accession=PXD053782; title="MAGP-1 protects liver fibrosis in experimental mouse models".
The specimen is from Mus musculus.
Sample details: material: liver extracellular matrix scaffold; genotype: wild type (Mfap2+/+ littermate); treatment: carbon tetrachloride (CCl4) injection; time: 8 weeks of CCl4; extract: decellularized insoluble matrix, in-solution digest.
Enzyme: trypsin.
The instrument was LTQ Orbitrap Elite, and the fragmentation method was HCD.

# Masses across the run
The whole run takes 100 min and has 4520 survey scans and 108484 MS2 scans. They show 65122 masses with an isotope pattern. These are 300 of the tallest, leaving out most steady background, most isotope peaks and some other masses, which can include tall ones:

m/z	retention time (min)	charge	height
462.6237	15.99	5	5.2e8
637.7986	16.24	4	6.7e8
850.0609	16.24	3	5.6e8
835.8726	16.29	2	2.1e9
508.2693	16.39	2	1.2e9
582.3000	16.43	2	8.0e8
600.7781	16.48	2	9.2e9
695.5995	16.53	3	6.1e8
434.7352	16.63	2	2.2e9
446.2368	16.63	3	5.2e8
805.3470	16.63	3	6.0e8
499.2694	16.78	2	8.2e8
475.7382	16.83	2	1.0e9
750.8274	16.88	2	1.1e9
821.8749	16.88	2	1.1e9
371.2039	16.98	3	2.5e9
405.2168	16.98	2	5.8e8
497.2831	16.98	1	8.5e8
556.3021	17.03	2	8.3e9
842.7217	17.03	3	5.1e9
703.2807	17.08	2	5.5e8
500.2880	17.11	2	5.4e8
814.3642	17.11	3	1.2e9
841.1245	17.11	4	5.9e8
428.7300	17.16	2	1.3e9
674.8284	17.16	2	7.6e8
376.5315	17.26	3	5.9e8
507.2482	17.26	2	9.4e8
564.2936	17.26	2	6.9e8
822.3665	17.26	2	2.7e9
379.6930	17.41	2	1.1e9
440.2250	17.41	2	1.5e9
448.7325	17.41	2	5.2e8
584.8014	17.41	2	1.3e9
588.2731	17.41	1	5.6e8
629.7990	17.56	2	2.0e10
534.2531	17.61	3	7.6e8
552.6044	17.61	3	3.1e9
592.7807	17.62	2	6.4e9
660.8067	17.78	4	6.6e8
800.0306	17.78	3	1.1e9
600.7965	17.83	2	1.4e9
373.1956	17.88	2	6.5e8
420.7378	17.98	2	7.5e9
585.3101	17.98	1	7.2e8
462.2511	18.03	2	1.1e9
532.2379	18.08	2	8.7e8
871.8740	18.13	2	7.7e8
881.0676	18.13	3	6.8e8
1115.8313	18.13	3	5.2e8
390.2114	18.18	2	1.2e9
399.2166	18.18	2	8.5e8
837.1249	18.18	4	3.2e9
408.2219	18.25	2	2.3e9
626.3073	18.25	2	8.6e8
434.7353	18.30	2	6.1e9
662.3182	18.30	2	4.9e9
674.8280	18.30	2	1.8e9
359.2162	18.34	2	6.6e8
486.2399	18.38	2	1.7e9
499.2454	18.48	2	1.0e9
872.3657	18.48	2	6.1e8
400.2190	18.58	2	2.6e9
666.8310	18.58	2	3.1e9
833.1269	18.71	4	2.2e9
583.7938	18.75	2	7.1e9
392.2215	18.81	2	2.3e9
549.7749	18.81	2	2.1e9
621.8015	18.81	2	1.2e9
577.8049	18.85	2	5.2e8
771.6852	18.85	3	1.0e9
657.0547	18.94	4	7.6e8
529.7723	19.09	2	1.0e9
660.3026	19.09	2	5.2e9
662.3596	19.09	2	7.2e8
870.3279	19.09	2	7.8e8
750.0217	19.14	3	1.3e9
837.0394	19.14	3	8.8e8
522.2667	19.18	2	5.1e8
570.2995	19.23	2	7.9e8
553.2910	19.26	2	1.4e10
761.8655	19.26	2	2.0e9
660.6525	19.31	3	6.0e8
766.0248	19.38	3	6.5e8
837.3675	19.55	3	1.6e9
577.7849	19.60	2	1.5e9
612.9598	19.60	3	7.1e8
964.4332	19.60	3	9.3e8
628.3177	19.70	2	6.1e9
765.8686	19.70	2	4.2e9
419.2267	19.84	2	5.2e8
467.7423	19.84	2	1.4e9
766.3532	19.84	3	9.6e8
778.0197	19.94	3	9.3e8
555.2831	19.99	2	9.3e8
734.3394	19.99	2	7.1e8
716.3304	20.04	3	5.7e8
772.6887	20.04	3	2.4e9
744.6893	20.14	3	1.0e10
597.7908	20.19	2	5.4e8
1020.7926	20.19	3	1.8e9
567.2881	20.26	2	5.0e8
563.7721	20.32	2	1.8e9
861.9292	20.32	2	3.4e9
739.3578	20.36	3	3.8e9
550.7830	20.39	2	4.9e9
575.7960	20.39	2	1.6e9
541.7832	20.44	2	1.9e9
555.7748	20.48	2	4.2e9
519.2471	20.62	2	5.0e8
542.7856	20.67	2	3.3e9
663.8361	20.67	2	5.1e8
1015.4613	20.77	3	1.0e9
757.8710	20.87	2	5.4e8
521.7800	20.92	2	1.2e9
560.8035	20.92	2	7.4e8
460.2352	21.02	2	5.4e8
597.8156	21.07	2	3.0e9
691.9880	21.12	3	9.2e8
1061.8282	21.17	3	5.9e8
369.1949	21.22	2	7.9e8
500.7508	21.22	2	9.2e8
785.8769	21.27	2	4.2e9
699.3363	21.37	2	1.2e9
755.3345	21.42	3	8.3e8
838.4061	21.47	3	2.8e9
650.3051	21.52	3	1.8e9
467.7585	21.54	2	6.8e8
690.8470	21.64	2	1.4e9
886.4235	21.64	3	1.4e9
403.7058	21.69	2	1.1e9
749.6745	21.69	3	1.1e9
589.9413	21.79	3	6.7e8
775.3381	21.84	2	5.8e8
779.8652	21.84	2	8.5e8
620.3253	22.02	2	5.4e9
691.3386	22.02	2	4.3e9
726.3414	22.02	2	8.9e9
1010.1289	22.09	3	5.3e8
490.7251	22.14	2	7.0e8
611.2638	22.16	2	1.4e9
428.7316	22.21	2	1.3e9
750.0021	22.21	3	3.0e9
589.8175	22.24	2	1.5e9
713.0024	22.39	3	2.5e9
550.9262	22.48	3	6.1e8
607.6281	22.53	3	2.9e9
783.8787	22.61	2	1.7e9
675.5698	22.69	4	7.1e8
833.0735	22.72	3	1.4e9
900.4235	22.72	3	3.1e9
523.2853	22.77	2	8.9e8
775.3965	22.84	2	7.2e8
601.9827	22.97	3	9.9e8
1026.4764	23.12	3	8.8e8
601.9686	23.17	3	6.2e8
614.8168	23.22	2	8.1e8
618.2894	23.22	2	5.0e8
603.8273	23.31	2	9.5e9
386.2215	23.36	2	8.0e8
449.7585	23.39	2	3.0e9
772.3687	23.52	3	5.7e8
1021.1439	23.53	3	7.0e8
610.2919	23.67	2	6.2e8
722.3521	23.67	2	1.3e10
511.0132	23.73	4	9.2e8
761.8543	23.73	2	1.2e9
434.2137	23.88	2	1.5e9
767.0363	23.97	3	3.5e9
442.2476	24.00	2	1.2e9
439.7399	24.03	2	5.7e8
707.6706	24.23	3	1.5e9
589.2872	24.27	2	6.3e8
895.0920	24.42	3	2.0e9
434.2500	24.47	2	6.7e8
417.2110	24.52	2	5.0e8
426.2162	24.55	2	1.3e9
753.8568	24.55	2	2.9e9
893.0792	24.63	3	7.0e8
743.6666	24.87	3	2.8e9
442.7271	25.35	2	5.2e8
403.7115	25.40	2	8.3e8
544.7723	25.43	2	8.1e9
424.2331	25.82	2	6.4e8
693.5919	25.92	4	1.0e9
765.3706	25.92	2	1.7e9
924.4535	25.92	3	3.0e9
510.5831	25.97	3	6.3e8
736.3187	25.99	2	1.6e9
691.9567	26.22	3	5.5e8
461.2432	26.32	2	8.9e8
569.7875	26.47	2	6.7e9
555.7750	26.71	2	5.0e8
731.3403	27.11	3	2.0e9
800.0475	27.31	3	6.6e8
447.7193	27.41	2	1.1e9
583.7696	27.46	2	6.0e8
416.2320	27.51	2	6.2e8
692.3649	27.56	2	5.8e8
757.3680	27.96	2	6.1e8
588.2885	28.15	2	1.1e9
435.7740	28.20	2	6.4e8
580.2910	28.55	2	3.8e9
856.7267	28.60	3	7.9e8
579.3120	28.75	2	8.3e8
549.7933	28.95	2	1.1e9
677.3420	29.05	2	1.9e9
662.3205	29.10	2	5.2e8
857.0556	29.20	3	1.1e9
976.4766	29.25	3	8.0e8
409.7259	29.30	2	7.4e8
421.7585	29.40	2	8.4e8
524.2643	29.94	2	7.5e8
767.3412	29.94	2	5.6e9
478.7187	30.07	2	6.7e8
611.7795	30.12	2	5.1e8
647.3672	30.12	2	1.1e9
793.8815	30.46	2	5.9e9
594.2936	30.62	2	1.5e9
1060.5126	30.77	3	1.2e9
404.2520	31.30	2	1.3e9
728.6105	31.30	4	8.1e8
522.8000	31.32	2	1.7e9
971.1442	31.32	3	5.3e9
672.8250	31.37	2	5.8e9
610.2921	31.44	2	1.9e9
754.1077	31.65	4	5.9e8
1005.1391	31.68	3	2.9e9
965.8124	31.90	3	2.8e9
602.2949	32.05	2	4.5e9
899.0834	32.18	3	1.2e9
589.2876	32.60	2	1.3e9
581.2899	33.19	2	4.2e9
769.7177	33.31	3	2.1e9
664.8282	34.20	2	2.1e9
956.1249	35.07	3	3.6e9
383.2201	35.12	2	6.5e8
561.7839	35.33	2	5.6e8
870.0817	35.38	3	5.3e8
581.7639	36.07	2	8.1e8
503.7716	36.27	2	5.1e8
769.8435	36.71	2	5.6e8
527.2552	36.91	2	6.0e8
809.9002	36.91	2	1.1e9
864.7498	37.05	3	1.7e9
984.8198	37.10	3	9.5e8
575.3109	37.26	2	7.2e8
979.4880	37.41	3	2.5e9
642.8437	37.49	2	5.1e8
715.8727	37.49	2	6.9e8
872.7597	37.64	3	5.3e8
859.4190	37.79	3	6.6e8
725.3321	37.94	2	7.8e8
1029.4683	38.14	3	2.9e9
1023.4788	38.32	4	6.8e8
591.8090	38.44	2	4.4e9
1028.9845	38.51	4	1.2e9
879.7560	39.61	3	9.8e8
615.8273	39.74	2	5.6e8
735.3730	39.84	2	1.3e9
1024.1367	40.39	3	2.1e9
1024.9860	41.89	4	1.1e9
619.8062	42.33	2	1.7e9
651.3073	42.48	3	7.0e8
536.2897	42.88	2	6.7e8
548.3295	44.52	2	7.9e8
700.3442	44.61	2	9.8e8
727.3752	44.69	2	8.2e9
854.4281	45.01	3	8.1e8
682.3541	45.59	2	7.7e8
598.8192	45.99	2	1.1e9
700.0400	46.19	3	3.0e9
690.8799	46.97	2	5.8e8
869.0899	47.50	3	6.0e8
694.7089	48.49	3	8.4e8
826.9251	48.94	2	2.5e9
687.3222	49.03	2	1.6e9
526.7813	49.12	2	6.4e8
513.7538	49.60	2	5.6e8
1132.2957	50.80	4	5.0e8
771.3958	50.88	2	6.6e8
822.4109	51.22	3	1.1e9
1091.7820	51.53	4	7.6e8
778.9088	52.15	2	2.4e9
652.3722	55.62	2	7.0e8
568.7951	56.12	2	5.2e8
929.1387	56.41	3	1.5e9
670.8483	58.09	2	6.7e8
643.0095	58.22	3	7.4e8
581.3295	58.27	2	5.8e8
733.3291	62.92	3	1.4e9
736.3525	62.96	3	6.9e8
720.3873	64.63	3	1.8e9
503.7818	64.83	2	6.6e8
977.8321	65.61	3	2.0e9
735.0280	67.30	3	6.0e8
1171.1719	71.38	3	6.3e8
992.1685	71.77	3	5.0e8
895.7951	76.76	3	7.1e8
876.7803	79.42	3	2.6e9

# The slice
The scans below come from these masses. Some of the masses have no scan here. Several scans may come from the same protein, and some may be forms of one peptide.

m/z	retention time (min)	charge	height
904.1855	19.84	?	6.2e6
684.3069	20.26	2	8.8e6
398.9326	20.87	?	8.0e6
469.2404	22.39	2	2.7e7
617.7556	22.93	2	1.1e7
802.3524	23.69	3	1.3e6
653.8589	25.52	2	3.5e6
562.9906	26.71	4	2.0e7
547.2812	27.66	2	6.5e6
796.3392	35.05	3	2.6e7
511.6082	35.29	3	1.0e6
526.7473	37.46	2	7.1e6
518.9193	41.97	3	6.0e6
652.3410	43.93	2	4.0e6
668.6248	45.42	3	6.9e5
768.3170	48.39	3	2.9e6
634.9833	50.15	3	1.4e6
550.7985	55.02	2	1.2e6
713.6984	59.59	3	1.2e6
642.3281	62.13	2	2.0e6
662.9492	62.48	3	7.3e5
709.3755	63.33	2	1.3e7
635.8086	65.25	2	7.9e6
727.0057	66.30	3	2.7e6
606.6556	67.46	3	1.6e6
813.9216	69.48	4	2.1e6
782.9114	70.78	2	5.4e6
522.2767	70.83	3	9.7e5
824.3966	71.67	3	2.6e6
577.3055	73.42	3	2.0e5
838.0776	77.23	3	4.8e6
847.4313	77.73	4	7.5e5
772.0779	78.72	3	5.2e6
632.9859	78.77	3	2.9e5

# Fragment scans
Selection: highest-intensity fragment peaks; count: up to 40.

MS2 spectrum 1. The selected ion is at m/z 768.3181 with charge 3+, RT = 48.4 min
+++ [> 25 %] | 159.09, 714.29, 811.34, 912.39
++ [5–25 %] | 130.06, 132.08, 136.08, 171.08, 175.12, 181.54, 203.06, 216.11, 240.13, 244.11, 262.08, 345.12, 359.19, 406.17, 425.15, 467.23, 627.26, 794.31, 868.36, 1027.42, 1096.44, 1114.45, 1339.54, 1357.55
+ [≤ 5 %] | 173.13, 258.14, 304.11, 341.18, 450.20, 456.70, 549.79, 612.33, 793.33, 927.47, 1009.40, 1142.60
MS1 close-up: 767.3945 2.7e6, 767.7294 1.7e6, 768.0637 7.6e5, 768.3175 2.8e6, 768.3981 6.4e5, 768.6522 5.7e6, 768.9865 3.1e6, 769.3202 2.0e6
Assigned peaks: y1 (175.12), y3 (467.23), y4 (627.26), y5 (714.29), y6 (811.34), y6^2 (406.17), y7 (912.39), y7^2 (456.70), y8 (1027.42), y9 (1114.45), y11 (1357.55), b3 (258.14), b4 (359.19), y3-NH3 (450.20), y6-H2O (793.33), y6-NH3 (794.31), y8-H2O (1009.40), y9-H2O (1096.44), y11-H2O (1339.54), b3-H2O (240.13), b4-H2O (341.18), internal SD (203.06), internal GW-CO (216.11), internal GW (244.11), internal TC(+57.02) (262.08), internal SDT (304.11), internal PSC(+57.02) (345.12), internal C(+57.02)TY (425.15), Y immonium (136.08), W immonium (159.09)
Top hit: GSITC(+57.02)TYYGWSDTPSC(+57.02)YER (confidence 0.99)
Protein: Complement factor H (Cfh, P06909)

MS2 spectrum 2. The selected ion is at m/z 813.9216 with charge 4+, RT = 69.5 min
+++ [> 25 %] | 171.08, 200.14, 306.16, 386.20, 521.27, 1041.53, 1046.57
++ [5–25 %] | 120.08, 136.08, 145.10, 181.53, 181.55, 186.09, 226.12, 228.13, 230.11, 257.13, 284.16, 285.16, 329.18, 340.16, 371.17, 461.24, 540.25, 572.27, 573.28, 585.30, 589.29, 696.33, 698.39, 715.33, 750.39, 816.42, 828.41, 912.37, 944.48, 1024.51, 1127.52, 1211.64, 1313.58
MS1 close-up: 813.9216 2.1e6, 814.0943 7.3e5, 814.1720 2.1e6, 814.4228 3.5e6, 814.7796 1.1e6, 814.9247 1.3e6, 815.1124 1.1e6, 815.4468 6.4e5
Assigned peaks: y4 (461.24), y5 (589.29), y7 (816.42), y8 (944.48), y9 (1041.53), y9^2 (521.27), y11 (1211.64), b2 (228.13), b3 (329.18), b5 (585.30), b6 (698.39), y5-NH3 (572.27), y9-NH3 (1024.51), a2 (200.14), internal NA (186.09), internal PQ (226.12), internal TQ (230.11), internal QQ (257.13), internal PQN (340.16), internal NAQG (371.17), internal PQNIQD (696.33)
Top hit: NLTQQLQTTC(+57.02)QTVLVNAQGLPQNIQDQAK (confidence 0.90)
Protein: Perilipin-2 (Plin2, P43883)

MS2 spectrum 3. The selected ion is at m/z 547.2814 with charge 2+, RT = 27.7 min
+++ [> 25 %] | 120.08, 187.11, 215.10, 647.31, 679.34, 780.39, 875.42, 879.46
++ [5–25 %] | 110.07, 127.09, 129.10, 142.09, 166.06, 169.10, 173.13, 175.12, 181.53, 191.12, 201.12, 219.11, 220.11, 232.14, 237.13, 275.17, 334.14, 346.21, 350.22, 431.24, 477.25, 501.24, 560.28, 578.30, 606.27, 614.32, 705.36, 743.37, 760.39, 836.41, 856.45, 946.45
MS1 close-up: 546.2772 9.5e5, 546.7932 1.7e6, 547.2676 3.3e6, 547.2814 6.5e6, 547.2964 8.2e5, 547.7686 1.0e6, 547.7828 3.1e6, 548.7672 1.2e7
Assigned peaks: y3 (275.17), y4 (346.21), y5 (477.25), y6 (578.30), y7 (679.34), y8 (780.39), y9 (879.46), b2 (215.10), y1-H2O (129.10), y2-NH3 (201.12), a2 (187.11)
Top hit: DVVTTTMAGAK (confidence 0.99)
Protein: Perilipin-2 (Plin2, P43883)
Looks chimeric with: FADLSEAANR, 2+, precursor 547.27. Ions: y1 (175.12), b2 (219.11), b3 (334.14), y4 (431.24), y5 (560.28), y6 (647.31), y7 (760.39), y8 (875.42), y9 (946.45)

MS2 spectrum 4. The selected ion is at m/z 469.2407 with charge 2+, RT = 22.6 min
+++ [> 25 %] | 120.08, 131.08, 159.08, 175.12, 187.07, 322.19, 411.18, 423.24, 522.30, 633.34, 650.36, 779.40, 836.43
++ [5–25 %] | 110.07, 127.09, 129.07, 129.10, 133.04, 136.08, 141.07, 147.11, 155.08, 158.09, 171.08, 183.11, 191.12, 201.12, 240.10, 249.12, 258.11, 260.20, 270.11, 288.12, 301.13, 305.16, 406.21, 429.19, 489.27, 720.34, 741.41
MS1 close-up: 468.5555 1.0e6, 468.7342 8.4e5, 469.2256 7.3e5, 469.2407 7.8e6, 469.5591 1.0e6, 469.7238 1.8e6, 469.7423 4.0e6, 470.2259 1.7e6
Assigned peaks: y1 (175.12), y2 (322.19), y3 (423.24), y4 (522.30), y5 (650.36), y6 (779.40), y7 (836.43), b2 (159.08), b3 (288.12), y1-NH3 (158.09), y2-NH3 (305.16), y3-NH3 (406.21), y5-NH3 (633.34), b2-H2O (141.07), b3-H2O (270.11), a2 (131.08), internal VT-H2O (183.11), internal GE (187.07), internal VT (201.12), internal EQ-H2O (240.10), internal TF (249.12), internal EQ (258.11), F immonium (120.08)
Top hit: TGEQVTFR (confidence 0.99)
Protein: Complement factor H (Cfh, P06909)

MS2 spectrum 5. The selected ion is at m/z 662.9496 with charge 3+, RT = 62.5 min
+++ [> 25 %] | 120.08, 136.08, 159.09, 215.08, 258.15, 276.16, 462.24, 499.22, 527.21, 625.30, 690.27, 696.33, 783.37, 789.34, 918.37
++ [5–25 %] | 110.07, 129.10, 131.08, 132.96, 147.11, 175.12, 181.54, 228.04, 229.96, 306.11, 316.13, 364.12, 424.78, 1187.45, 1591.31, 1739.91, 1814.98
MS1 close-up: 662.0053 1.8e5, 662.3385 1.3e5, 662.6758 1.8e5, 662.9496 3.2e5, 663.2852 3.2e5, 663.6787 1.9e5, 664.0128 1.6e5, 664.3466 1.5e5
Assigned peaks: y1 (147.11), y2 (276.16), y3 (462.24), y4 (625.30), y5 (696.33), y6 (783.37), b4 (527.21), b5 (690.27), b6 (789.34), b7 (918.37), y1-H2O (129.10), y2-H2O (258.15), b10-NH3 (1187.45), a2 (215.08), internal WE (316.13), H immonium (110.07), F immonium (120.08), Y immonium (136.08), W immonium (159.09)
Top hit: C(+39.99)VFHYVENGDSAYWEK (confidence 0.70) / none of these (confidence 0.30)
Protein: Complement factor H (Cfh, P06909), if the peptide is right

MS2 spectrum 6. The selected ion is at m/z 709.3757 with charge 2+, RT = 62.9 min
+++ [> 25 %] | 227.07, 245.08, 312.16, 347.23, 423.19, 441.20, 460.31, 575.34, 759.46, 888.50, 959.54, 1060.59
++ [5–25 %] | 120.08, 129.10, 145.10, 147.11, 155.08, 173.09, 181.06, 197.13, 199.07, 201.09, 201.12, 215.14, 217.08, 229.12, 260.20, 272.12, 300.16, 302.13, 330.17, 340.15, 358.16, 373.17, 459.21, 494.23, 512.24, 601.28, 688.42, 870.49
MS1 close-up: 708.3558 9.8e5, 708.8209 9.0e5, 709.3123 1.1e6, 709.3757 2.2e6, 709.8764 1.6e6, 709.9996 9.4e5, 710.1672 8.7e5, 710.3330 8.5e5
Assigned peaks: y1 (147.11), y2 (260.20), y3 (347.23), y4 (460.31), y5 (575.34), y6 (688.42), y7 (759.46), y8 (888.50), y9 (959.54), y10 (1060.59), b2 (245.08), b3 (358.16), b4 (459.21), y1-H2O (129.10), y8-H2O (870.49), b2-H2O (227.07), b3-H2O (340.15), b4-H2O (441.20), b5-H2O (512.24), a2 (217.08), a3 (330.17), internal TA-CO (145.10), internal TA-H2O (155.08), internal TA (173.09), internal IT-H2O (197.13), internal AE (201.09), internal LS (201.12), internal IT (215.14), internal N(+0.98)I (229.12), internal AEA (272.12), internal ALD (300.16), internal TAE (302.13), internal TAEA (373.17)
Top hit: EN(+0.98)ITAEALDLSLK (confidence 0.98)
Protein: Inter-alpha-trypsin inhibitor heavy chain H3 (Itih3, Q61704)

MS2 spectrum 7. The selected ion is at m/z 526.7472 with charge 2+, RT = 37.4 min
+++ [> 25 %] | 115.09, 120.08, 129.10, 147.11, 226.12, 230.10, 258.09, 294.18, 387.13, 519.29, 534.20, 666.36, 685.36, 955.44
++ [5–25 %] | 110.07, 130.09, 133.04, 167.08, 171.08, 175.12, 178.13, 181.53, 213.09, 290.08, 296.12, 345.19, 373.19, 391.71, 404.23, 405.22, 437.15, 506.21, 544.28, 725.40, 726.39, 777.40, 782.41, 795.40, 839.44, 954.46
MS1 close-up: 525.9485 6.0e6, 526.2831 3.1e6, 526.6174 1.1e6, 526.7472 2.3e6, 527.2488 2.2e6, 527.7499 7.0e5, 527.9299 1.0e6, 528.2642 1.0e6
Assigned peaks: y1 (147.11), y2 (294.18), y4 (519.29), y5 (666.36), y6 (795.40), y7 (955.44), b2 (258.09), b3 (387.13), b4 (534.20), y1-H2O (129.10), y1-NH3 (130.09), y3-H2O (404.23), y3-NH3 (405.22), a2 (230.10), a4 (506.21), internal PQ (226.12), internal C(+57.02)E (290.08), internal FPQ (373.19), internal C(+57.02)EF (437.15), F immonium (120.08), C(cam) immonium (133.04)
Top hit: PC(+57.02)EFPQFK (confidence 0.99)
Protein: Complement factor H (Cfh, P06909)

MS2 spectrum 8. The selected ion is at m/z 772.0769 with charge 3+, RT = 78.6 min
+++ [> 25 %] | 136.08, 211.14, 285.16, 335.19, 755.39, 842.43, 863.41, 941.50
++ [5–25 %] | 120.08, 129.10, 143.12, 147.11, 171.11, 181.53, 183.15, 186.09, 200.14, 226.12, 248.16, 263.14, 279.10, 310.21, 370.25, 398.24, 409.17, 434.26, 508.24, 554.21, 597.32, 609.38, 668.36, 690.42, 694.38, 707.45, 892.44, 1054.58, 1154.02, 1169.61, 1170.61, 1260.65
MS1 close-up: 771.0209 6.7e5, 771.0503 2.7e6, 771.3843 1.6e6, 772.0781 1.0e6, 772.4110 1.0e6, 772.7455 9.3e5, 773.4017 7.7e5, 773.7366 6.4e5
Assigned peaks: y1 (147.11), y2 (248.16), y3 (335.19), y4 (434.26), y5 (597.32), y6 (668.36), y7 (755.39), y8 (842.43), y9 (941.50), y10 (1054.58), y11 (1169.61), b2 (171.11), b3 (285.16), b4 (398.24), b7 (707.45), b12 (1260.65), y1-H2O (129.10), b7-NH3 (690.42), a2 (143.12), a4 (370.25), internal LP-CO (183.15), internal AN (186.09), internal LP (211.14), internal YV (263.14), internal YD (279.10), internal PLV (310.21), internal SSAY (409.17), Y immonium (136.08), y11 13C (1170.61)
Top hit: VANLPLVSSTYDLVSSAYVSTK (confidence 0.99)
Protein: Perilipin-2 (Plin2, P43883)

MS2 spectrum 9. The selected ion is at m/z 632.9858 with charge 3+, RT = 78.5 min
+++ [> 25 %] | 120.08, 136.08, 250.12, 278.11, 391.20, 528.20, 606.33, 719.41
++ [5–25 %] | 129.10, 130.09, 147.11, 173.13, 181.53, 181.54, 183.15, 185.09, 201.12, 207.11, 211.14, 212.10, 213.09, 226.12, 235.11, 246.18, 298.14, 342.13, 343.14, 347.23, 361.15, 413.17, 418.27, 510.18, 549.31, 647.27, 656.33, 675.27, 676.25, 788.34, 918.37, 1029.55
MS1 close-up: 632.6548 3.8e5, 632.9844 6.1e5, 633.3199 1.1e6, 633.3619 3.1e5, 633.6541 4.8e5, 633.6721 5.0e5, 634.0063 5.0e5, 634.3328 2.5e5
Assigned peaks: y1 (147.11), y2 (246.18), y3 (347.23), y4 (418.27), y5 (549.31), y6 (606.33), y7 (719.41), b2 (278.11), b3 (391.20), y1-H2O (129.10), y1-NH3 (130.09), y4-NH3^2 (201.12), a2 (250.12), internal IP-CO (183.15), internal PD-CO (185.09), internal IP (211.14), internal PD (213.09), internal PDE (342.13), internal GMAT (361.15), internal PDEA (413.17), internal PDEAD (528.20), internal PDEADF (675.27), F immonium (120.08), Y immonium (136.08)
Top hit: NYIPDEADFLLGMATVK (confidence 0.99)
Protein: Caspase-8 (Casp8, O89110)

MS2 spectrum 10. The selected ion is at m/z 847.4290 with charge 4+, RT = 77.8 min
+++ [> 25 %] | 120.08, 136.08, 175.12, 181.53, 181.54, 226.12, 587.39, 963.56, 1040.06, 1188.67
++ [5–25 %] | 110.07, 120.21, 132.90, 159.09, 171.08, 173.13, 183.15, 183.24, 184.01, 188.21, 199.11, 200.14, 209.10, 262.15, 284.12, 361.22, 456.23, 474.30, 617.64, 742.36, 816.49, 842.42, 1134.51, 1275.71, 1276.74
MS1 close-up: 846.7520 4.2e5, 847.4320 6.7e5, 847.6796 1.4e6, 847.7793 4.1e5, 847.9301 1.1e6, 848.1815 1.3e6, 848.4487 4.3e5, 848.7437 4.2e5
Assigned peaks: y1 (175.12), y2 (262.15), y3 (361.22), y4 (474.30), y5 (587.39), y7 (816.49), y8 (963.56), y10 (1188.67), y11 (1275.71), internal PQ (226.12), F immonium (120.08), Y immonium (136.08)
Top hit: SGSISSTELQQALSQM(+15.99)GYNLSPQFTQLLVSR (confidence 0.90)
Protein: Peflin (Pef1, Q8BFY6)

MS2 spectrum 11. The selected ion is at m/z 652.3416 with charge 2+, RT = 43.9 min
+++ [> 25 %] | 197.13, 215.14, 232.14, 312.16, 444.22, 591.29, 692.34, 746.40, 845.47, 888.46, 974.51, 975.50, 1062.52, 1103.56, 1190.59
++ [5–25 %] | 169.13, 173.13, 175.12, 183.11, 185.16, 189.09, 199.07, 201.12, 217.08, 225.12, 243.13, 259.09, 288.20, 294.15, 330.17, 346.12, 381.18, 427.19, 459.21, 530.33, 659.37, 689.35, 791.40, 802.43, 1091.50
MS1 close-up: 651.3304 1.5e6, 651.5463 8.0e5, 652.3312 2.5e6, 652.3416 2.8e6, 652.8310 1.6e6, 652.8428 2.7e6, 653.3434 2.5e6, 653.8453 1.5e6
Assigned peaks: y1 (175.12), y2 (288.20), y4 (530.33), y5 (659.37), y6 (746.40), y7 (845.47), y8 (974.51), y9 (1103.56), y10 (1190.59), b2 (201.12), b3 (330.17), b4 (459.21), b2-H2O (183.11), b3-H2O (312.16), a2 (173.13), internal SEE (346.12)
Top hit: LSEEVSELELR (confidence 0.99)
Protein: Caspase-8 (Casp8, O89110)
Looks chimeric with: ELSSPVTFPDGR, 2+, precursor 652.83. Ions: y2 (232.14), b2 (243.13), y4 (444.22), y5 (591.29), y6 (692.34), y7 (791.40), y8 (888.46), y10 (1062.52)

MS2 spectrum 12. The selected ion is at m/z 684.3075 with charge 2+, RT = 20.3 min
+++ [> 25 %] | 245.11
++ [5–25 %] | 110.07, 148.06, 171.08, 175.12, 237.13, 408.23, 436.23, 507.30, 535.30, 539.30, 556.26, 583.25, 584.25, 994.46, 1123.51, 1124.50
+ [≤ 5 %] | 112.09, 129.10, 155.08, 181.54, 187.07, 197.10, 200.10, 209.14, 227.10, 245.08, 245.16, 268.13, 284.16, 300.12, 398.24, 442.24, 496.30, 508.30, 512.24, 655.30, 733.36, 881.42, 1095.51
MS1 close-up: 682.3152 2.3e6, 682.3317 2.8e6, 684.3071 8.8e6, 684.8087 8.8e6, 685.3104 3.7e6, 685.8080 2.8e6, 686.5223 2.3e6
Assigned peaks: y1 (148.06), y2 (245.11), b2 (200.10), b4 (436.23), b5 (535.30), b10 (994.46), b11 (1123.51), y2-H2O (227.10), b7-H2O (733.36), a4 (408.23), a5 (507.30), a11 (1095.51), internal EG (187.07), internal VH-CO (209.14), internal VH (237.13), H immonium (110.07)
Top hit: AQVHVSEEGGEPE (confidence 0.99)
Protein: Gelsolin (Gsn, P13020)

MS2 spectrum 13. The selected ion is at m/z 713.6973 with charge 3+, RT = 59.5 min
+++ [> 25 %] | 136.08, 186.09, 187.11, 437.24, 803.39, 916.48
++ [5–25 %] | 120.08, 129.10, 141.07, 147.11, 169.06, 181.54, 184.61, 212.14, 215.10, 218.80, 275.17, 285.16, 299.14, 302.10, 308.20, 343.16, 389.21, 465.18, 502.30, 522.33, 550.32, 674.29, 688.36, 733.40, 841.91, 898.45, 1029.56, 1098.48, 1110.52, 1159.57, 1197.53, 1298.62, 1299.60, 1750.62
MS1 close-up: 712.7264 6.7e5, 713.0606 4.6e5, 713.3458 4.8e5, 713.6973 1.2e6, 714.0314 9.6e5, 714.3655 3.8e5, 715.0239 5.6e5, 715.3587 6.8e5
Assigned peaks: y1 (147.11), y3 (275.17), y4 (389.21), y5 (502.30), y7 (688.36), y8 (803.39), y9 (916.48), y10 (1029.56), y14^2 (733.40), b2 (186.09), b3 (285.16), b7 (674.29), b11 (1110.52), y1-H2O (129.10), b2-NH3 (169.06), internal N(+0.98)GE (302.10), internal PPL (308.20), internal PPLE (437.24), internal PPLEI (550.32)
Top hit: GQVASC(+57.02)APPLEILN(+0.98)GEINGAK (confidence 0.99)
Protein: Complement factor H (Cfh, P06909)

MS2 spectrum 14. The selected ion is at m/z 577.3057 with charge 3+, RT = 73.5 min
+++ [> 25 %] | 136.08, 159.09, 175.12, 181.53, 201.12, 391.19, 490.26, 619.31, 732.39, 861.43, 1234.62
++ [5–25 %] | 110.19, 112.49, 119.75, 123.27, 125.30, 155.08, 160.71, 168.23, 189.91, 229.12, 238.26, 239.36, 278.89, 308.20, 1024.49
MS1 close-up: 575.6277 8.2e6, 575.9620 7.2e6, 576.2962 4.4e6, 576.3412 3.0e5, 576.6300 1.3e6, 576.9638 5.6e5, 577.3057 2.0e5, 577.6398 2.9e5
Assigned peaks: y1 (175.12), y3 (391.19), y4 (490.26), y5 (619.31), y6 (732.39), y7 (861.43), y8 (1024.49), y10 (1234.62), b2 (229.12), a2 (201.12), internal GP (155.08), internal PPL (308.20), Y immonium (136.08)
Top hit: DILGPPLYELEVSER (confidence 0.99)
Protein: Lon protease homolog 2, peroxisomal (Lonp2, Q9DBN5)

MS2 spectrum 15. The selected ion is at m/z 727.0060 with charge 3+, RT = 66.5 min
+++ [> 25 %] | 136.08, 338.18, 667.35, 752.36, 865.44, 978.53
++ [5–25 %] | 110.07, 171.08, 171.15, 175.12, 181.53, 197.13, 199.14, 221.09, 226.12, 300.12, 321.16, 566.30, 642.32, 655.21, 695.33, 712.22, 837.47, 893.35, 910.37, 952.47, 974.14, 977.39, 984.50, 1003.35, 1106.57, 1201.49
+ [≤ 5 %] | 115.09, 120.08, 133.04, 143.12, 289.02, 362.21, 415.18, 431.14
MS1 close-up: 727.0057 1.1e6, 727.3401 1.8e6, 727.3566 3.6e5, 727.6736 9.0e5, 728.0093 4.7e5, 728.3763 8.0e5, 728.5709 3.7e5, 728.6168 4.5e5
Assigned peaks: y1 (175.12), y2 (338.18), y4 (566.30), y5 (695.33), y6 (752.36), y7 (865.44), y8 (978.53), y9 (1106.57), b2 (199.14), b3 (362.21), b8 (910.37), b10 (1201.49), y2-NH3 (321.16), a2 (171.15), internal GY (221.09), internal GEID (415.18), C(cam) immonium (133.04), Y immonium (136.08)
Top hit: VVYTC(+57.02)DDGYQLLGEIDYR (confidence 0.99)
Protein: Complement factor H (Cfh, P06909)

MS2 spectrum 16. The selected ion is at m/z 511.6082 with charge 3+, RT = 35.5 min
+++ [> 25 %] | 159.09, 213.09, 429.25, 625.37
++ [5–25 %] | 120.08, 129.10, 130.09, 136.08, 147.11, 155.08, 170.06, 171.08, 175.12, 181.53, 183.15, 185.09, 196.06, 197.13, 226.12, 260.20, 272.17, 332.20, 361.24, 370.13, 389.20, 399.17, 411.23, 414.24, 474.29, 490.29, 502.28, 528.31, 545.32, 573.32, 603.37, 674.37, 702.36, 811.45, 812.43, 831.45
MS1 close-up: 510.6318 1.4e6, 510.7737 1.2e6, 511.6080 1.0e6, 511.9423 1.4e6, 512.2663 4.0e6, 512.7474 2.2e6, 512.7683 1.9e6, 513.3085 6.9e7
Assigned peaks: y1 (147.11), y2 (260.20), y3 (361.24), y4 (490.29), y5 (603.37), y7 (831.45), b3 (389.20), b4 (502.28), b5 (573.32), b6 (702.36), y1-H2O (129.10), y1-NH3 (130.09), a4 (474.29), a5 (545.32)
Top hit: RTMLAENNLETLK (confidence 0.99)
Protein: Caspase-8 (Casp8, O89110)

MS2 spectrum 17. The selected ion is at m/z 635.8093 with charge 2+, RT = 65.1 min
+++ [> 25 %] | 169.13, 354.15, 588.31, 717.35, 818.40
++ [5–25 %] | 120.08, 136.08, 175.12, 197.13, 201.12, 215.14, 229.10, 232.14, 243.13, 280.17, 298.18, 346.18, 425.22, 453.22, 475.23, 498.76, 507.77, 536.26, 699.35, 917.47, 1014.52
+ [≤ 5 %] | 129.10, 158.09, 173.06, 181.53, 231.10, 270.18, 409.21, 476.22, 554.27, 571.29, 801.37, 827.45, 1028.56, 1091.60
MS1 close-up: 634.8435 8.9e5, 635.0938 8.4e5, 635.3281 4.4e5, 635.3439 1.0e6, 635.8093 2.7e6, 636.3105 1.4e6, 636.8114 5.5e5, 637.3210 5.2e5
Assigned peaks: y1 (175.12), y2 (232.14), y3 (346.18), y4 (475.23), y5 (588.31), y6 (717.35), y7 (818.40), y8 (917.47), y9 (1014.52), y9^2 (507.77), b3 (354.15), b4 (453.22), b5 (554.27), y1-NH3 (158.09), y5-NH3 (571.29), y6-H2O (699.35), y7-NH3 (801.37), y9-H2O^2 (498.76), b5-H2O (536.26), a2 (229.10), a4 (425.22), internal PV-CO (169.13), internal PV (197.13), internal VT (201.12), internal EL-CO (215.14), internal TE (231.10), internal EL (243.13), internal PVT-H2O (280.17), internal PVT (298.18)
Top hit: C(+39.99)LPVTELENGR (confidence 0.75) / none of these (confidence 0.25)
Protein: Complement factor H (Cfh, P06909), if the peptide is right

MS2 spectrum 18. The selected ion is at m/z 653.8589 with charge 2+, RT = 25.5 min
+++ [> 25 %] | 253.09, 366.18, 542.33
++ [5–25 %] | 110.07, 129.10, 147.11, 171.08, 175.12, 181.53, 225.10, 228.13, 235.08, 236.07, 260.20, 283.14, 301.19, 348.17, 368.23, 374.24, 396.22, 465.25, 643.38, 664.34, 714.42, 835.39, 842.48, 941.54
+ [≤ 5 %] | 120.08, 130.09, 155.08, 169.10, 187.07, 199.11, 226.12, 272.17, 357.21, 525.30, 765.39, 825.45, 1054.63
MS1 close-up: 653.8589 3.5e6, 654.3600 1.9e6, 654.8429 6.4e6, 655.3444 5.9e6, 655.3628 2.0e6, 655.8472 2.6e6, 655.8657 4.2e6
Assigned peaks: y1 (147.11), y2 (260.20), y3 (374.24), y5 (542.33), y6 (643.38), y7 (714.42), y8 (842.48), y9 (941.54), y10 (1054.63), b2 (253.09), b3 (366.18), b4 (465.25), b6 (664.34), b7 (765.39), y1-H2O (129.10), y1-NH3 (130.09), y3-NH3 (357.21), y5-NH3 (525.30), y8-NH3 (825.45), b2-H2O (235.08), b3-H2O (348.17), a2 (225.10), internal PA (169.10), internal TP (199.11), internal VQ (228.13), internal PAN (283.14), internal PANL (396.22), H immonium (110.07)
Top hit: DHLVQATPANLK (confidence 0.99)
Protein: Inter-alpha-trypsin inhibitor heavy chain H3 (Itih3, Q61704)

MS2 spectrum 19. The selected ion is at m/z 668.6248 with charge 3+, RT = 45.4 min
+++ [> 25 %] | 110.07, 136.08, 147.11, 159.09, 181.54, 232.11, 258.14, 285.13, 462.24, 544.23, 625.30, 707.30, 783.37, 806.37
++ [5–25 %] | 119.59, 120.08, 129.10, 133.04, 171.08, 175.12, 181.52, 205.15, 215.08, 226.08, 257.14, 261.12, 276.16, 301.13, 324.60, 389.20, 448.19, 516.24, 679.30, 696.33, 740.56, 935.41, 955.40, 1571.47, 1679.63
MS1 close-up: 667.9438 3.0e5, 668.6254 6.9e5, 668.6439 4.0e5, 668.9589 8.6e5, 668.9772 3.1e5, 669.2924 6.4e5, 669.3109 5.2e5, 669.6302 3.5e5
Assigned peaks: y1 (147.11), y2 (276.16), y3 (462.24), y4 (625.30), y6 (783.37), b4 (544.23), b5 (707.30), b6 (806.37), b7 (935.41), y1-H2O (129.10), y2-H2O (258.14), y5-NH3 (679.30), a1 (133.04), a2 (232.11), a4 (516.24), internal FH-CO (257.14), internal FH (285.13), H immonium (110.07), F immonium (120.08), Y immonium (136.08), W immonium (159.09)
Top hit: C(+57.02)VFHYVENGDSAYWEK (confidence 0.99)
Protein: Complement factor H (Cfh, P06909)

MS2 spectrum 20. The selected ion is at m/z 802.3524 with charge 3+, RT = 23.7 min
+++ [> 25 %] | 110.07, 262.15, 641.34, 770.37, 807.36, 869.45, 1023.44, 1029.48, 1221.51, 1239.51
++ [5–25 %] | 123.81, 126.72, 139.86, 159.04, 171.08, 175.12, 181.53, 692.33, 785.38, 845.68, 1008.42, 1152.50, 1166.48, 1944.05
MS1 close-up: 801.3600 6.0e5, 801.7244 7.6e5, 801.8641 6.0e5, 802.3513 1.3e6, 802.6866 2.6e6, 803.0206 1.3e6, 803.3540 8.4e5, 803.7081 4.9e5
Assigned peaks: y1 (175.12), y2 (262.15), y5 (641.34), y6 (770.37), y7 (869.45), y8 (1029.48), b6 (692.33), b7 (807.36), b9 (1023.44), b10 (1152.50), b11 (1239.51), b11-H2O (1221.51), H immonium (110.07)
Top hit: RSIGYDDTDESHC(+57.02)VEHIESR (confidence 0.99)
Protein: Perilipin-2 (Plin2, P43883)

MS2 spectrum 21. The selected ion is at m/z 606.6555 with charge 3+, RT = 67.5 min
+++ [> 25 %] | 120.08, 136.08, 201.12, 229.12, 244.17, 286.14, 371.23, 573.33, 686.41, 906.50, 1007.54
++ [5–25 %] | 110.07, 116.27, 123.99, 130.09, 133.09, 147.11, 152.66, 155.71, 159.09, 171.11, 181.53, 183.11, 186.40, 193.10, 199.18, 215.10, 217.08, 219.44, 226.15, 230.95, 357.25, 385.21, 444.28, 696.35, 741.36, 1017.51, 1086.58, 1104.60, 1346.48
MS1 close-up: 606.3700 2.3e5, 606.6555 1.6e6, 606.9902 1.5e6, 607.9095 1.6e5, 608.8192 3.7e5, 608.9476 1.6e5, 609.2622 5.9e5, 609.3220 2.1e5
Assigned peaks: y1 (147.11), y2 (244.17), y3 (357.25), y4 (444.28), y5 (573.33), y6 (686.41), y8 (906.50), y9 (1007.54), y10 (1104.60), b2 (229.12), b3 (286.14), y1-NH3 (130.09), y2-H2O (226.15), y10-H2O (1086.58), b7-H2O (696.35), a2 (201.12), internal GL (171.11), internal VD (215.10), internal DT (217.08), internal DGLV (385.21), Y immonium (136.08)
Top hit: LDGLVDTPTGYIESLPK (confidence 0.99)
Protein: Nucleosome assembly protein 1-like 1 (Nap1l1, P28656)

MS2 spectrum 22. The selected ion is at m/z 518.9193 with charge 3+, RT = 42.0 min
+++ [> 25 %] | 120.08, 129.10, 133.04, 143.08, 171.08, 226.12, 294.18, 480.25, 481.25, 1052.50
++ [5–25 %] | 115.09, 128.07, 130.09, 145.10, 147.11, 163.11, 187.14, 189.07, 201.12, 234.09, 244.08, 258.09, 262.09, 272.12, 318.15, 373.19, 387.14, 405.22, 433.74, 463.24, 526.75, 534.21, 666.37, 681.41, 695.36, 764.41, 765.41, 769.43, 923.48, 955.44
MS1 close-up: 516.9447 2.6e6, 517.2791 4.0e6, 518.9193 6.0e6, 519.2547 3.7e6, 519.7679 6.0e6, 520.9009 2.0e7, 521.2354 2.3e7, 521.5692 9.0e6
Relative to scan 7, this peptide measures about 502.26 Da heavier. The peaks in common include scan 7's y1, y2, y5 and y7.
Assigned peaks: y1 (147.11), y2 (294.18), y5 (666.37), y7 (955.44), y8 (1052.50), y8^2 (526.75), b2 (262.09), y1-H2O (129.10), y1-NH3 (130.09), y3-NH3 (405.22), b2-H2O (244.08), a1 (133.04), a2 (234.09), internal FPQ (373.19), internal PC(+57.02)E (387.14), internal PC(+57.02)EF (534.21), F immonium (120.08)
Top hit: C(+57.02)TLKPC(+57.02)EFPQFK (confidence 0.99)
Protein: Complement factor H (Cfh, P06909)

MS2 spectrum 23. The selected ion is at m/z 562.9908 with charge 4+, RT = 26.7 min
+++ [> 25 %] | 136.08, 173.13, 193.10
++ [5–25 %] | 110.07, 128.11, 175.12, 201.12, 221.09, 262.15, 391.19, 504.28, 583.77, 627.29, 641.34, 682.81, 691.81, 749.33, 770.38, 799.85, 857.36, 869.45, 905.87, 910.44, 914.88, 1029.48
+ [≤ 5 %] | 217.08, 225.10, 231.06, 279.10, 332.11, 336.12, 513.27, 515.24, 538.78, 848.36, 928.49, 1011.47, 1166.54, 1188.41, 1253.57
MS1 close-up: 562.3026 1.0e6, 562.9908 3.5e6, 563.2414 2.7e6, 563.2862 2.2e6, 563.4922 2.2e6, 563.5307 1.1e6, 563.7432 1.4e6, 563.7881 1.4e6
Compared with scan 20, this peptide measures about 156.10 Da lighter. The peaks in common include scan 20's y1, y2, y5, y6, y7 and y8.
Assigned peaks: y1 (175.12), y2 (262.15), y3 (391.19), y4 (504.28), y5 (641.34), y6 (770.38), y7 (869.45), y8 (1029.48), y8^2 (515.24), y9 (1166.54), y9^2 (583.77), y10 (1253.57), y10^2 (627.29), y11^2 (691.81), y12^2 (749.33), y13^2 (799.85), y14^2 (857.36), y15^2 (914.88), b2 (201.12), y8-H2O (1011.47), y11-H2O^2 (682.81), y14-H2O^2 (848.36), y15-H2O^2 (905.87), a2 (173.13), internal GY-CO (193.10), internal DT (217.08), internal GY (221.09), internal SH (225.10), internal DD (231.06), internal YD (279.10), internal DDT (332.11), internal GYD (336.12), H immonium (110.07), Y immonium (136.08)
Top hit: SIGYDDTDESHC(+57.02)VEHIESR (confidence 0.99)
Protein: Perilipin-2 (Plin2, P43883)

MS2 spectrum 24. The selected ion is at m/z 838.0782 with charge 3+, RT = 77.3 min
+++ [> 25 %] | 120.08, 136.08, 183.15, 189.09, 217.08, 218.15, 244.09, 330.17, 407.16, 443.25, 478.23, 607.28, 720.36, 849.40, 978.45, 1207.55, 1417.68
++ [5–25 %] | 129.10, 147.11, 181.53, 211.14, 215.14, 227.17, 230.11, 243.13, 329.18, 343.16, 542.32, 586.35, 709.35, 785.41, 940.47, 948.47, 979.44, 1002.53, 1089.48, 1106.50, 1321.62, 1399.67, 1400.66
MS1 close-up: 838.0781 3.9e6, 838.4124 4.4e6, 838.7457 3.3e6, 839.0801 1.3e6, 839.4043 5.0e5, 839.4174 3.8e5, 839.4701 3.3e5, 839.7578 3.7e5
Assigned peaks: y1 (147.11), y2 (218.15), y4 (478.23), y5 (607.28), y6 (720.36), y7 (849.40), y8 (978.45), y9 (1106.50), y10 (1207.55), y12 (1417.68), y12^2 (709.35), b2 (217.08), b3 (330.17), b4 (443.25), b5 (542.32), b8 (948.47), y1-H2O (129.10), y3-H2O (329.18), y9-NH3 (1089.48), y12-H2O (1399.67), y12-NH3 (1400.66), a2 (189.09), internal PL-CO (183.15), internal PL (211.14), internal LT (215.14), internal LL (227.17), internal TQ (230.11), internal EL (243.13), internal DQ (244.09), internal VDQ (343.16), internal DQY (407.16), F immonium (120.08), Y immonium (136.08)
Top hit: SELLVDQYFPLTQEELEMEAK (confidence 0.99)
Protein: Perilipin-2 (Plin2, P43883)

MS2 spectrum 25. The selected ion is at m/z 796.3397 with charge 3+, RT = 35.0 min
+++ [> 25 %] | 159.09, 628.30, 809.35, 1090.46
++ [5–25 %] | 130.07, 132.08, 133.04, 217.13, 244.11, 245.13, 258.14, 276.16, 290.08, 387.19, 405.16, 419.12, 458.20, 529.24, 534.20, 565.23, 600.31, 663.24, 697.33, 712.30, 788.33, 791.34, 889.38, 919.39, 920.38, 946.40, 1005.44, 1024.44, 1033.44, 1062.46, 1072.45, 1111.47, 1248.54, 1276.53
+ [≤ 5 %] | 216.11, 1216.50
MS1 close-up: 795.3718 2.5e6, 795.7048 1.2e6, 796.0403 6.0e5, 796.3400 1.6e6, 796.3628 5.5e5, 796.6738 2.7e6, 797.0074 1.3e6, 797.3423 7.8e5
Assigned peaks: y2 (276.16), y4 (565.23), y5 (712.30), y6 (809.35), y8 (1024.44), y9 (1111.47), b4 (458.20), b5 (529.24), b6 (628.30), b7 (788.33), b8 (889.38), b9 (946.40), b10 (1033.44), b11 (1090.46), b12 (1276.53), y2-H2O (258.14), y3-H2O (387.19), y6-H2O (791.34), y7-H2O (919.39), y7-NH3 (920.38), b11-H2O (1072.45), a6 (600.31), a10 (1005.44), a11 (1062.46), a12 (1248.54), internal GW-CO (216.11), internal PF-CO (217.13), internal GW (244.11), internal PF (245.13), internal C(+57.02)E (290.08), internal PFC(+57.02) (405.16), internal C(+57.02)EE (419.12), internal PFC(+57.02)E (534.20), internal PFC(+57.02)EE (663.24), C(cam) immonium (133.04), W immonium (159.09)
Top hit: ERGDAVC(+57.02)TGSGWSSQPFC(+57.02)EEK (confidence 0.99)
Protein: Complement factor H (Cfh, P06909)

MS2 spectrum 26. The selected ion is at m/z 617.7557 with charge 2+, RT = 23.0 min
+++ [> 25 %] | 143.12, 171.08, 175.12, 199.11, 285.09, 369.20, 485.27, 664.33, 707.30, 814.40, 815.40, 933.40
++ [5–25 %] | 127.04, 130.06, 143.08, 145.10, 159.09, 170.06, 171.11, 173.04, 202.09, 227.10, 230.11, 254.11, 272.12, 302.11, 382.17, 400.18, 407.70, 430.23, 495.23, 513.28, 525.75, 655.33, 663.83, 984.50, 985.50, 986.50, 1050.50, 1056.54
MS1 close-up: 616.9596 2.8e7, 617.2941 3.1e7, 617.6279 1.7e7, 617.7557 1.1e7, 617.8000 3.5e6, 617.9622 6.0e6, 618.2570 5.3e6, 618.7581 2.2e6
Assigned peaks: y4 (495.23), y6 (707.30), y8 (933.40), b2 (302.11), W immonium (159.09)
Top hit: WDPEPN(+0.98)C(+57.02)TSK (confidence 0.60) / none of these (confidence 0.40)
Protein: Complement factor H (Cfh, P06909), if the peptide is right

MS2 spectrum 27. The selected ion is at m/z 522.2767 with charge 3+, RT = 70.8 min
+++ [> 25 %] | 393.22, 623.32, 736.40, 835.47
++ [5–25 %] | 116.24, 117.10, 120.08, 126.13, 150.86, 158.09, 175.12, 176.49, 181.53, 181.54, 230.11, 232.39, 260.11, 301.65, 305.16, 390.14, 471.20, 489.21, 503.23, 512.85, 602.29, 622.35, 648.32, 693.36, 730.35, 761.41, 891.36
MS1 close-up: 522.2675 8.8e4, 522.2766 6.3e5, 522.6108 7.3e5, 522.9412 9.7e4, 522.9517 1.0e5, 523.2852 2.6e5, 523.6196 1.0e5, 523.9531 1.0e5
Assigned peaks: y1 (175.12), y3 (393.22), y5 (623.32), y6 (736.40), y7 (835.47), b2 (260.11), b4 (489.21), b5 (602.29), b6 (730.35), y1-NH3 (158.09), y2-NH3 (305.16), b4-H2O (471.20), internal TQ (230.11), internal C(+57.02)TQ (390.14), internal C(+57.02)TQL (503.23), F immonium (120.08)
Top hit: VC(+57.02)TQLQVLTEAFR (confidence 0.99)
Protein: Peflin (Pef1, Q8BFY6)

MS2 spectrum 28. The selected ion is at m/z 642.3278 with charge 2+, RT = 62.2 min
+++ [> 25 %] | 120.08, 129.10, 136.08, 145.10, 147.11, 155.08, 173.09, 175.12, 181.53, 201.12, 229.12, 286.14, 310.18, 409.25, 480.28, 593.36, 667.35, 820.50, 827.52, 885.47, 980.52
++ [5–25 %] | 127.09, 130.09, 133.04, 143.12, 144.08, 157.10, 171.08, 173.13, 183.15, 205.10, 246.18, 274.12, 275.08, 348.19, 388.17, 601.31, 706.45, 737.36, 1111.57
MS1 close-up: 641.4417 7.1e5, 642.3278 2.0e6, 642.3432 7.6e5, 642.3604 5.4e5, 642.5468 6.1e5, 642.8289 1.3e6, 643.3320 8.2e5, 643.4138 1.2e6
Assigned peaks: y1 (147.11), y2 (246.18), y3 (409.25), y4 (480.28), y5 (593.36), y6 (706.45), y7 (820.50), y8 (980.52), y9 (1111.57), b2 (173.09), y1-H2O (129.10), y1-NH3 (130.09), b2-H2O (155.08), a2 (145.10), internal LAY (348.19), C(cam) immonium (133.04), Y immonium (136.08)
Top hit: ATMC(+57.02)NILAYVK (confidence 0.99)
Protein: Interferon-induced protein with tetratricopeptide repeats 2 (Ifit2, Q64112)

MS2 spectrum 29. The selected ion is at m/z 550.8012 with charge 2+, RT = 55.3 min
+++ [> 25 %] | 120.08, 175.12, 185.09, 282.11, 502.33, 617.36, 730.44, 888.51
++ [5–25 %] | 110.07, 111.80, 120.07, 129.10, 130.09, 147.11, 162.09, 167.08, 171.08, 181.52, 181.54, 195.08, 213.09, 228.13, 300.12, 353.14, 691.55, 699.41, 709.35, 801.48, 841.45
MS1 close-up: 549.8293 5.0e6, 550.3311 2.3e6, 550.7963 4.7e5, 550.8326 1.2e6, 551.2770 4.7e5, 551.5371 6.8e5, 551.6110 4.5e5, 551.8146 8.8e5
Assigned peaks: y1 (175.12), y4 (502.33), y5 (617.36), y6 (730.44), y7 (801.48), y8 (888.51), b2 (213.09), b3 (300.12), b2-H2O (195.08), b3-H2O (282.11), b4-H2O (353.14), a2 (185.09)
Top hit: DPSAIDTLLR (confidence 0.99)
Protein: Interferon-induced protein with tetratricopeptide repeats 2 (Ifit2, Q64112)

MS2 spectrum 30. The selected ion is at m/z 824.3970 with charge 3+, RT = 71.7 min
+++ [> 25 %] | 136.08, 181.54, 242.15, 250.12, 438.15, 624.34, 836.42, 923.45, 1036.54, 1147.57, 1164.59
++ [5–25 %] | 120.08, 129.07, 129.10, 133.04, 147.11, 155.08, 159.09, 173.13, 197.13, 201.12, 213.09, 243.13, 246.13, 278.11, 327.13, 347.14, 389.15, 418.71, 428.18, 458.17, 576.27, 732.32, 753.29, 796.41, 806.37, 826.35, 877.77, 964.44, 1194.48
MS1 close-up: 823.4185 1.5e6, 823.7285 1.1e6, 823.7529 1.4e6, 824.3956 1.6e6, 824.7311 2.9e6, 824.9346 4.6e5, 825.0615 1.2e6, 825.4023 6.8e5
Assigned peaks: y1 (147.11), y5 (624.34), y7 (836.42), y7^2 (418.71), y8 (923.45), y9 (1036.54), y10 (1164.59), b2 (278.11), b3 (438.15), b6 (753.29), y1-H2O (129.10), y10-NH3 (1147.57), a2 (250.12), internal SL-CO (173.13), internal SL (201.12), internal PD (213.09), internal IQ (242.15), internal LE (243.13), internal PDN (327.13), internal C(+57.02)ID (389.15), internal PDNT (428.18), C(cam) immonium (133.04), Y immonium (136.08)
Top hit: NYC(+57.02)IDSLEQAIQLSPDNTYVK (confidence 0.90)
Protein: Interferon-induced protein with tetratricopeptide repeats 2 (Ifit2, Q64112)

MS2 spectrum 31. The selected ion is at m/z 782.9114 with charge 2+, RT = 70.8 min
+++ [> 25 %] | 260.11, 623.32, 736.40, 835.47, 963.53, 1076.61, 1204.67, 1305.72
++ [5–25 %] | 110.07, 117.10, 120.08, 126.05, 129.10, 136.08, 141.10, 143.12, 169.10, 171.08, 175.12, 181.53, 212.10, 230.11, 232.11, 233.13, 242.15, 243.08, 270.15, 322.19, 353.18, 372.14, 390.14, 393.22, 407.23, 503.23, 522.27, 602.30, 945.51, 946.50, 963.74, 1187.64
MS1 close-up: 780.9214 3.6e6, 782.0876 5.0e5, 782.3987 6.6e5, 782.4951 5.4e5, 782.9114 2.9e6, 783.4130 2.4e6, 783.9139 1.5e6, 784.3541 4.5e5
The same neutral mass as scan 27, in a different charge state and at about the same time. Recurring here: scan 27's b2, b5, y1, y3, y5, y6 and y7.
Assigned peaks: y1 (175.12), y2 (322.19), y3 (393.22), y4 (522.27), y5 (623.32), y6 (736.40), y7 (835.47), y8 (963.53), y9 (1076.61), y10 (1204.67), y11 (1305.72), b2 (260.11), b5 (602.30), y8-H2O (945.51), y8-NH3 (946.50), y10-NH3 (1187.64), a2 (232.11), internal TQ-H2O (212.10), internal TQ (230.11), internal QL (242.15), internal C(+57.02)TQ-H2O (372.14), internal C(+57.02)TQ (390.14), internal C(+57.02)TQL (503.23), F immonium (120.08)
Top hit: VC(+57.02)TQLQVLTEAFR (confidence 0.99)
Protein: Peflin (Pef1, Q8BFY6)

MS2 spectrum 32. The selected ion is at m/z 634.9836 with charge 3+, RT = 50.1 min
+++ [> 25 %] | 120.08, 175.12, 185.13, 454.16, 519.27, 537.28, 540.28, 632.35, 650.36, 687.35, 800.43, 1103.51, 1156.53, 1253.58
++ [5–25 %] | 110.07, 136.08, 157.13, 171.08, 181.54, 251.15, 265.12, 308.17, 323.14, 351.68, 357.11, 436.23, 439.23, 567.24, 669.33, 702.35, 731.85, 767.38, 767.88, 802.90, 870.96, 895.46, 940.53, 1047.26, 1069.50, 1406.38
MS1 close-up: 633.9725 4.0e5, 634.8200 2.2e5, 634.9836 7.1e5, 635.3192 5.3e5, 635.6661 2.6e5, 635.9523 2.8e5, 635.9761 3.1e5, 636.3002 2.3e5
Assigned peaks: y1 (175.12), y3 (439.23), y4 (540.28), y5 (687.35), y6 (800.43), y9 (1069.50), y10 (1156.53), y11 (1253.58), b2 (251.15), b3 (308.17), b4 (436.23), b5 (537.28), b6 (650.36), b11 (1103.51), y5-H2O (669.33), b5-H2O (519.27), b6-H2O (632.35), internal TY (265.12), internal SDGN(-17.03) (357.11), internal PSDGN(-17.03) (454.16), internal PSDGN(-17.03)I (567.24), H immonium (110.07), F immonium (120.08), Y immonium (136.08)
Top hit: IHGQTIPSDGN(-17.03)IFTYTR (confidence 0.70) / none of these (confidence 0.30)
Protein: Aldehyde dehydrogenase, cytosolic 1 (Aldh1a7, O35945), if the peptide is right

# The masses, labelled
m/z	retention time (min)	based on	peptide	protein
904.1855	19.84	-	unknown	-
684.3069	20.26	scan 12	AQVHVSEEGGEPE	Gsn
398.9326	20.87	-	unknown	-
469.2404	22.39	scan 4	TGEQVTFR	Cfh
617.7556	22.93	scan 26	WDPEPN(+0.98)C(+57.02)TSK (uncertain)	Cfh, if the peptide is right
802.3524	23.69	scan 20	RSIGYDDTDESHC(+57.02)VEHIESR	Plin2
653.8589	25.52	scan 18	DHLVQATPANLK	Itih3
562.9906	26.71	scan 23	SIGYDDTDESHC(+57.02)VEHIESR	Plin2
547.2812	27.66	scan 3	DVVTTTMAGAK	Plin2
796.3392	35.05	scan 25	ERGDAVC(+57.02)TGSGWSSQPFC(+57.02)EEK	Cfh
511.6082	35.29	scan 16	RTMLAENNLETLK	Casp8
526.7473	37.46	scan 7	PC(+57.02)EFPQFK	Cfh
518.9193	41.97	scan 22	C(+57.02)TLKPC(+57.02)EFPQFK	Cfh
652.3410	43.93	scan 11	LSEEVSELELR	Casp8
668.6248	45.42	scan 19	C(+57.02)VFHYVENGDSAYWEK	Cfh
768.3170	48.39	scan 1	GSITC(+57.02)TYYGWSDTPSC(+57.02)YER	Cfh
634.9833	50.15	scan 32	IHGQTIPSDGN(-17.03)IFTYTR (uncertain)	Aldh1a7, if the peptide is right
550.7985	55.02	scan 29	DPSAIDTLLR	Ifit2
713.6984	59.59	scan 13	GQVASC(+57.02)APPLEILN(+0.98)GEINGAK	Cfh
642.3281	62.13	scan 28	ATMC(+57.02)NILAYVK	Ifit2
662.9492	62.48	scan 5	C(+39.99)VFHYVENGDSAYWEK (uncertain)	Cfh, if the peptide is right
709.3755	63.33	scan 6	EN(+0.98)ITAEALDLSLK	Itih3
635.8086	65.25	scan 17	C(+39.99)LPVTELENGR (uncertain)	Cfh, if the peptide is right
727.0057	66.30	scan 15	VVYTC(+57.02)DDGYQLLGEIDYR	Cfh
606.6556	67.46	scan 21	LDGLVDTPTGYIESLPK	Nap1l1
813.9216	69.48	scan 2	NLTQQLQTTC(+57.02)QTVLVNAQGLPQNIQDQAK	Plin2
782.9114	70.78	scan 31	VC(+57.02)TQLQVLTEAFR	Pef1
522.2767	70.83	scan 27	VC(+57.02)TQLQVLTEAFR	Pef1
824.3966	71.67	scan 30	NYC(+57.02)IDSLEQAIQLSPDNTYVK	Ifit2
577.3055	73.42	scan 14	DILGPPLYELEVSER	Lonp2
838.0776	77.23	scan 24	SELLVDQYFPLTQEELEMEAK	Plin2
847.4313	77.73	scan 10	SGSISSTELQQALSQM(+15.99)GYNLSPQFTQLLVSR	Pef1
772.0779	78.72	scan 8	VANLPLVSSTYDLVSSAYVSTK	Plin2
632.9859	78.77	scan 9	NYIPDEADFLLGMATVK	Casp8

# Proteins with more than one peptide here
- Scans 1, 4, 7, 13, 15, 19, 22 and 25: 8 peptides of Complement factor H (Cfh, P06909). These scans cover residues 110-127, 245-265, 320-331, 389-404, 549-567, 624-644 and 1015-1022 of its 1234 residues. Scans 5, 17 and 26 may belong here too.
- Scans 2, 3, 8, 20, 23 and 24: 6 peptides of Perilipin-2 (Plin2, P43883). These scans cover residues 16-37, 117-127, 181-201, 288-307 and 314-342 of its 425 residues.
- Scans 6 and 18: 2 peptides of Inter-alpha-trypsin inhibitor heavy chain H3 (Itih3, Q61704). These scans cover residues 334-345 and 579-591 of its 889 residues.
- Scans 9, 11 and 16: 3 peptides of Caspase-8 (Casp8, O89110). These scans cover residues 108-118, 149-161 and 393-409 of its 480 residues.
- Scans 10, 27 and 31: 2 peptides of Peflin (Pef1, Q8BFY6). These scans cover residues 189-219 and 237-249 of its 275 residues.
- Scans 28, 29 and 30: 3 peptides of Interferon-induced protein with tetratricopeptide repeats 2 (Ifit2, Q64112). These scans cover residues 51-61, 192-212 and 240-249 of its 472 residues.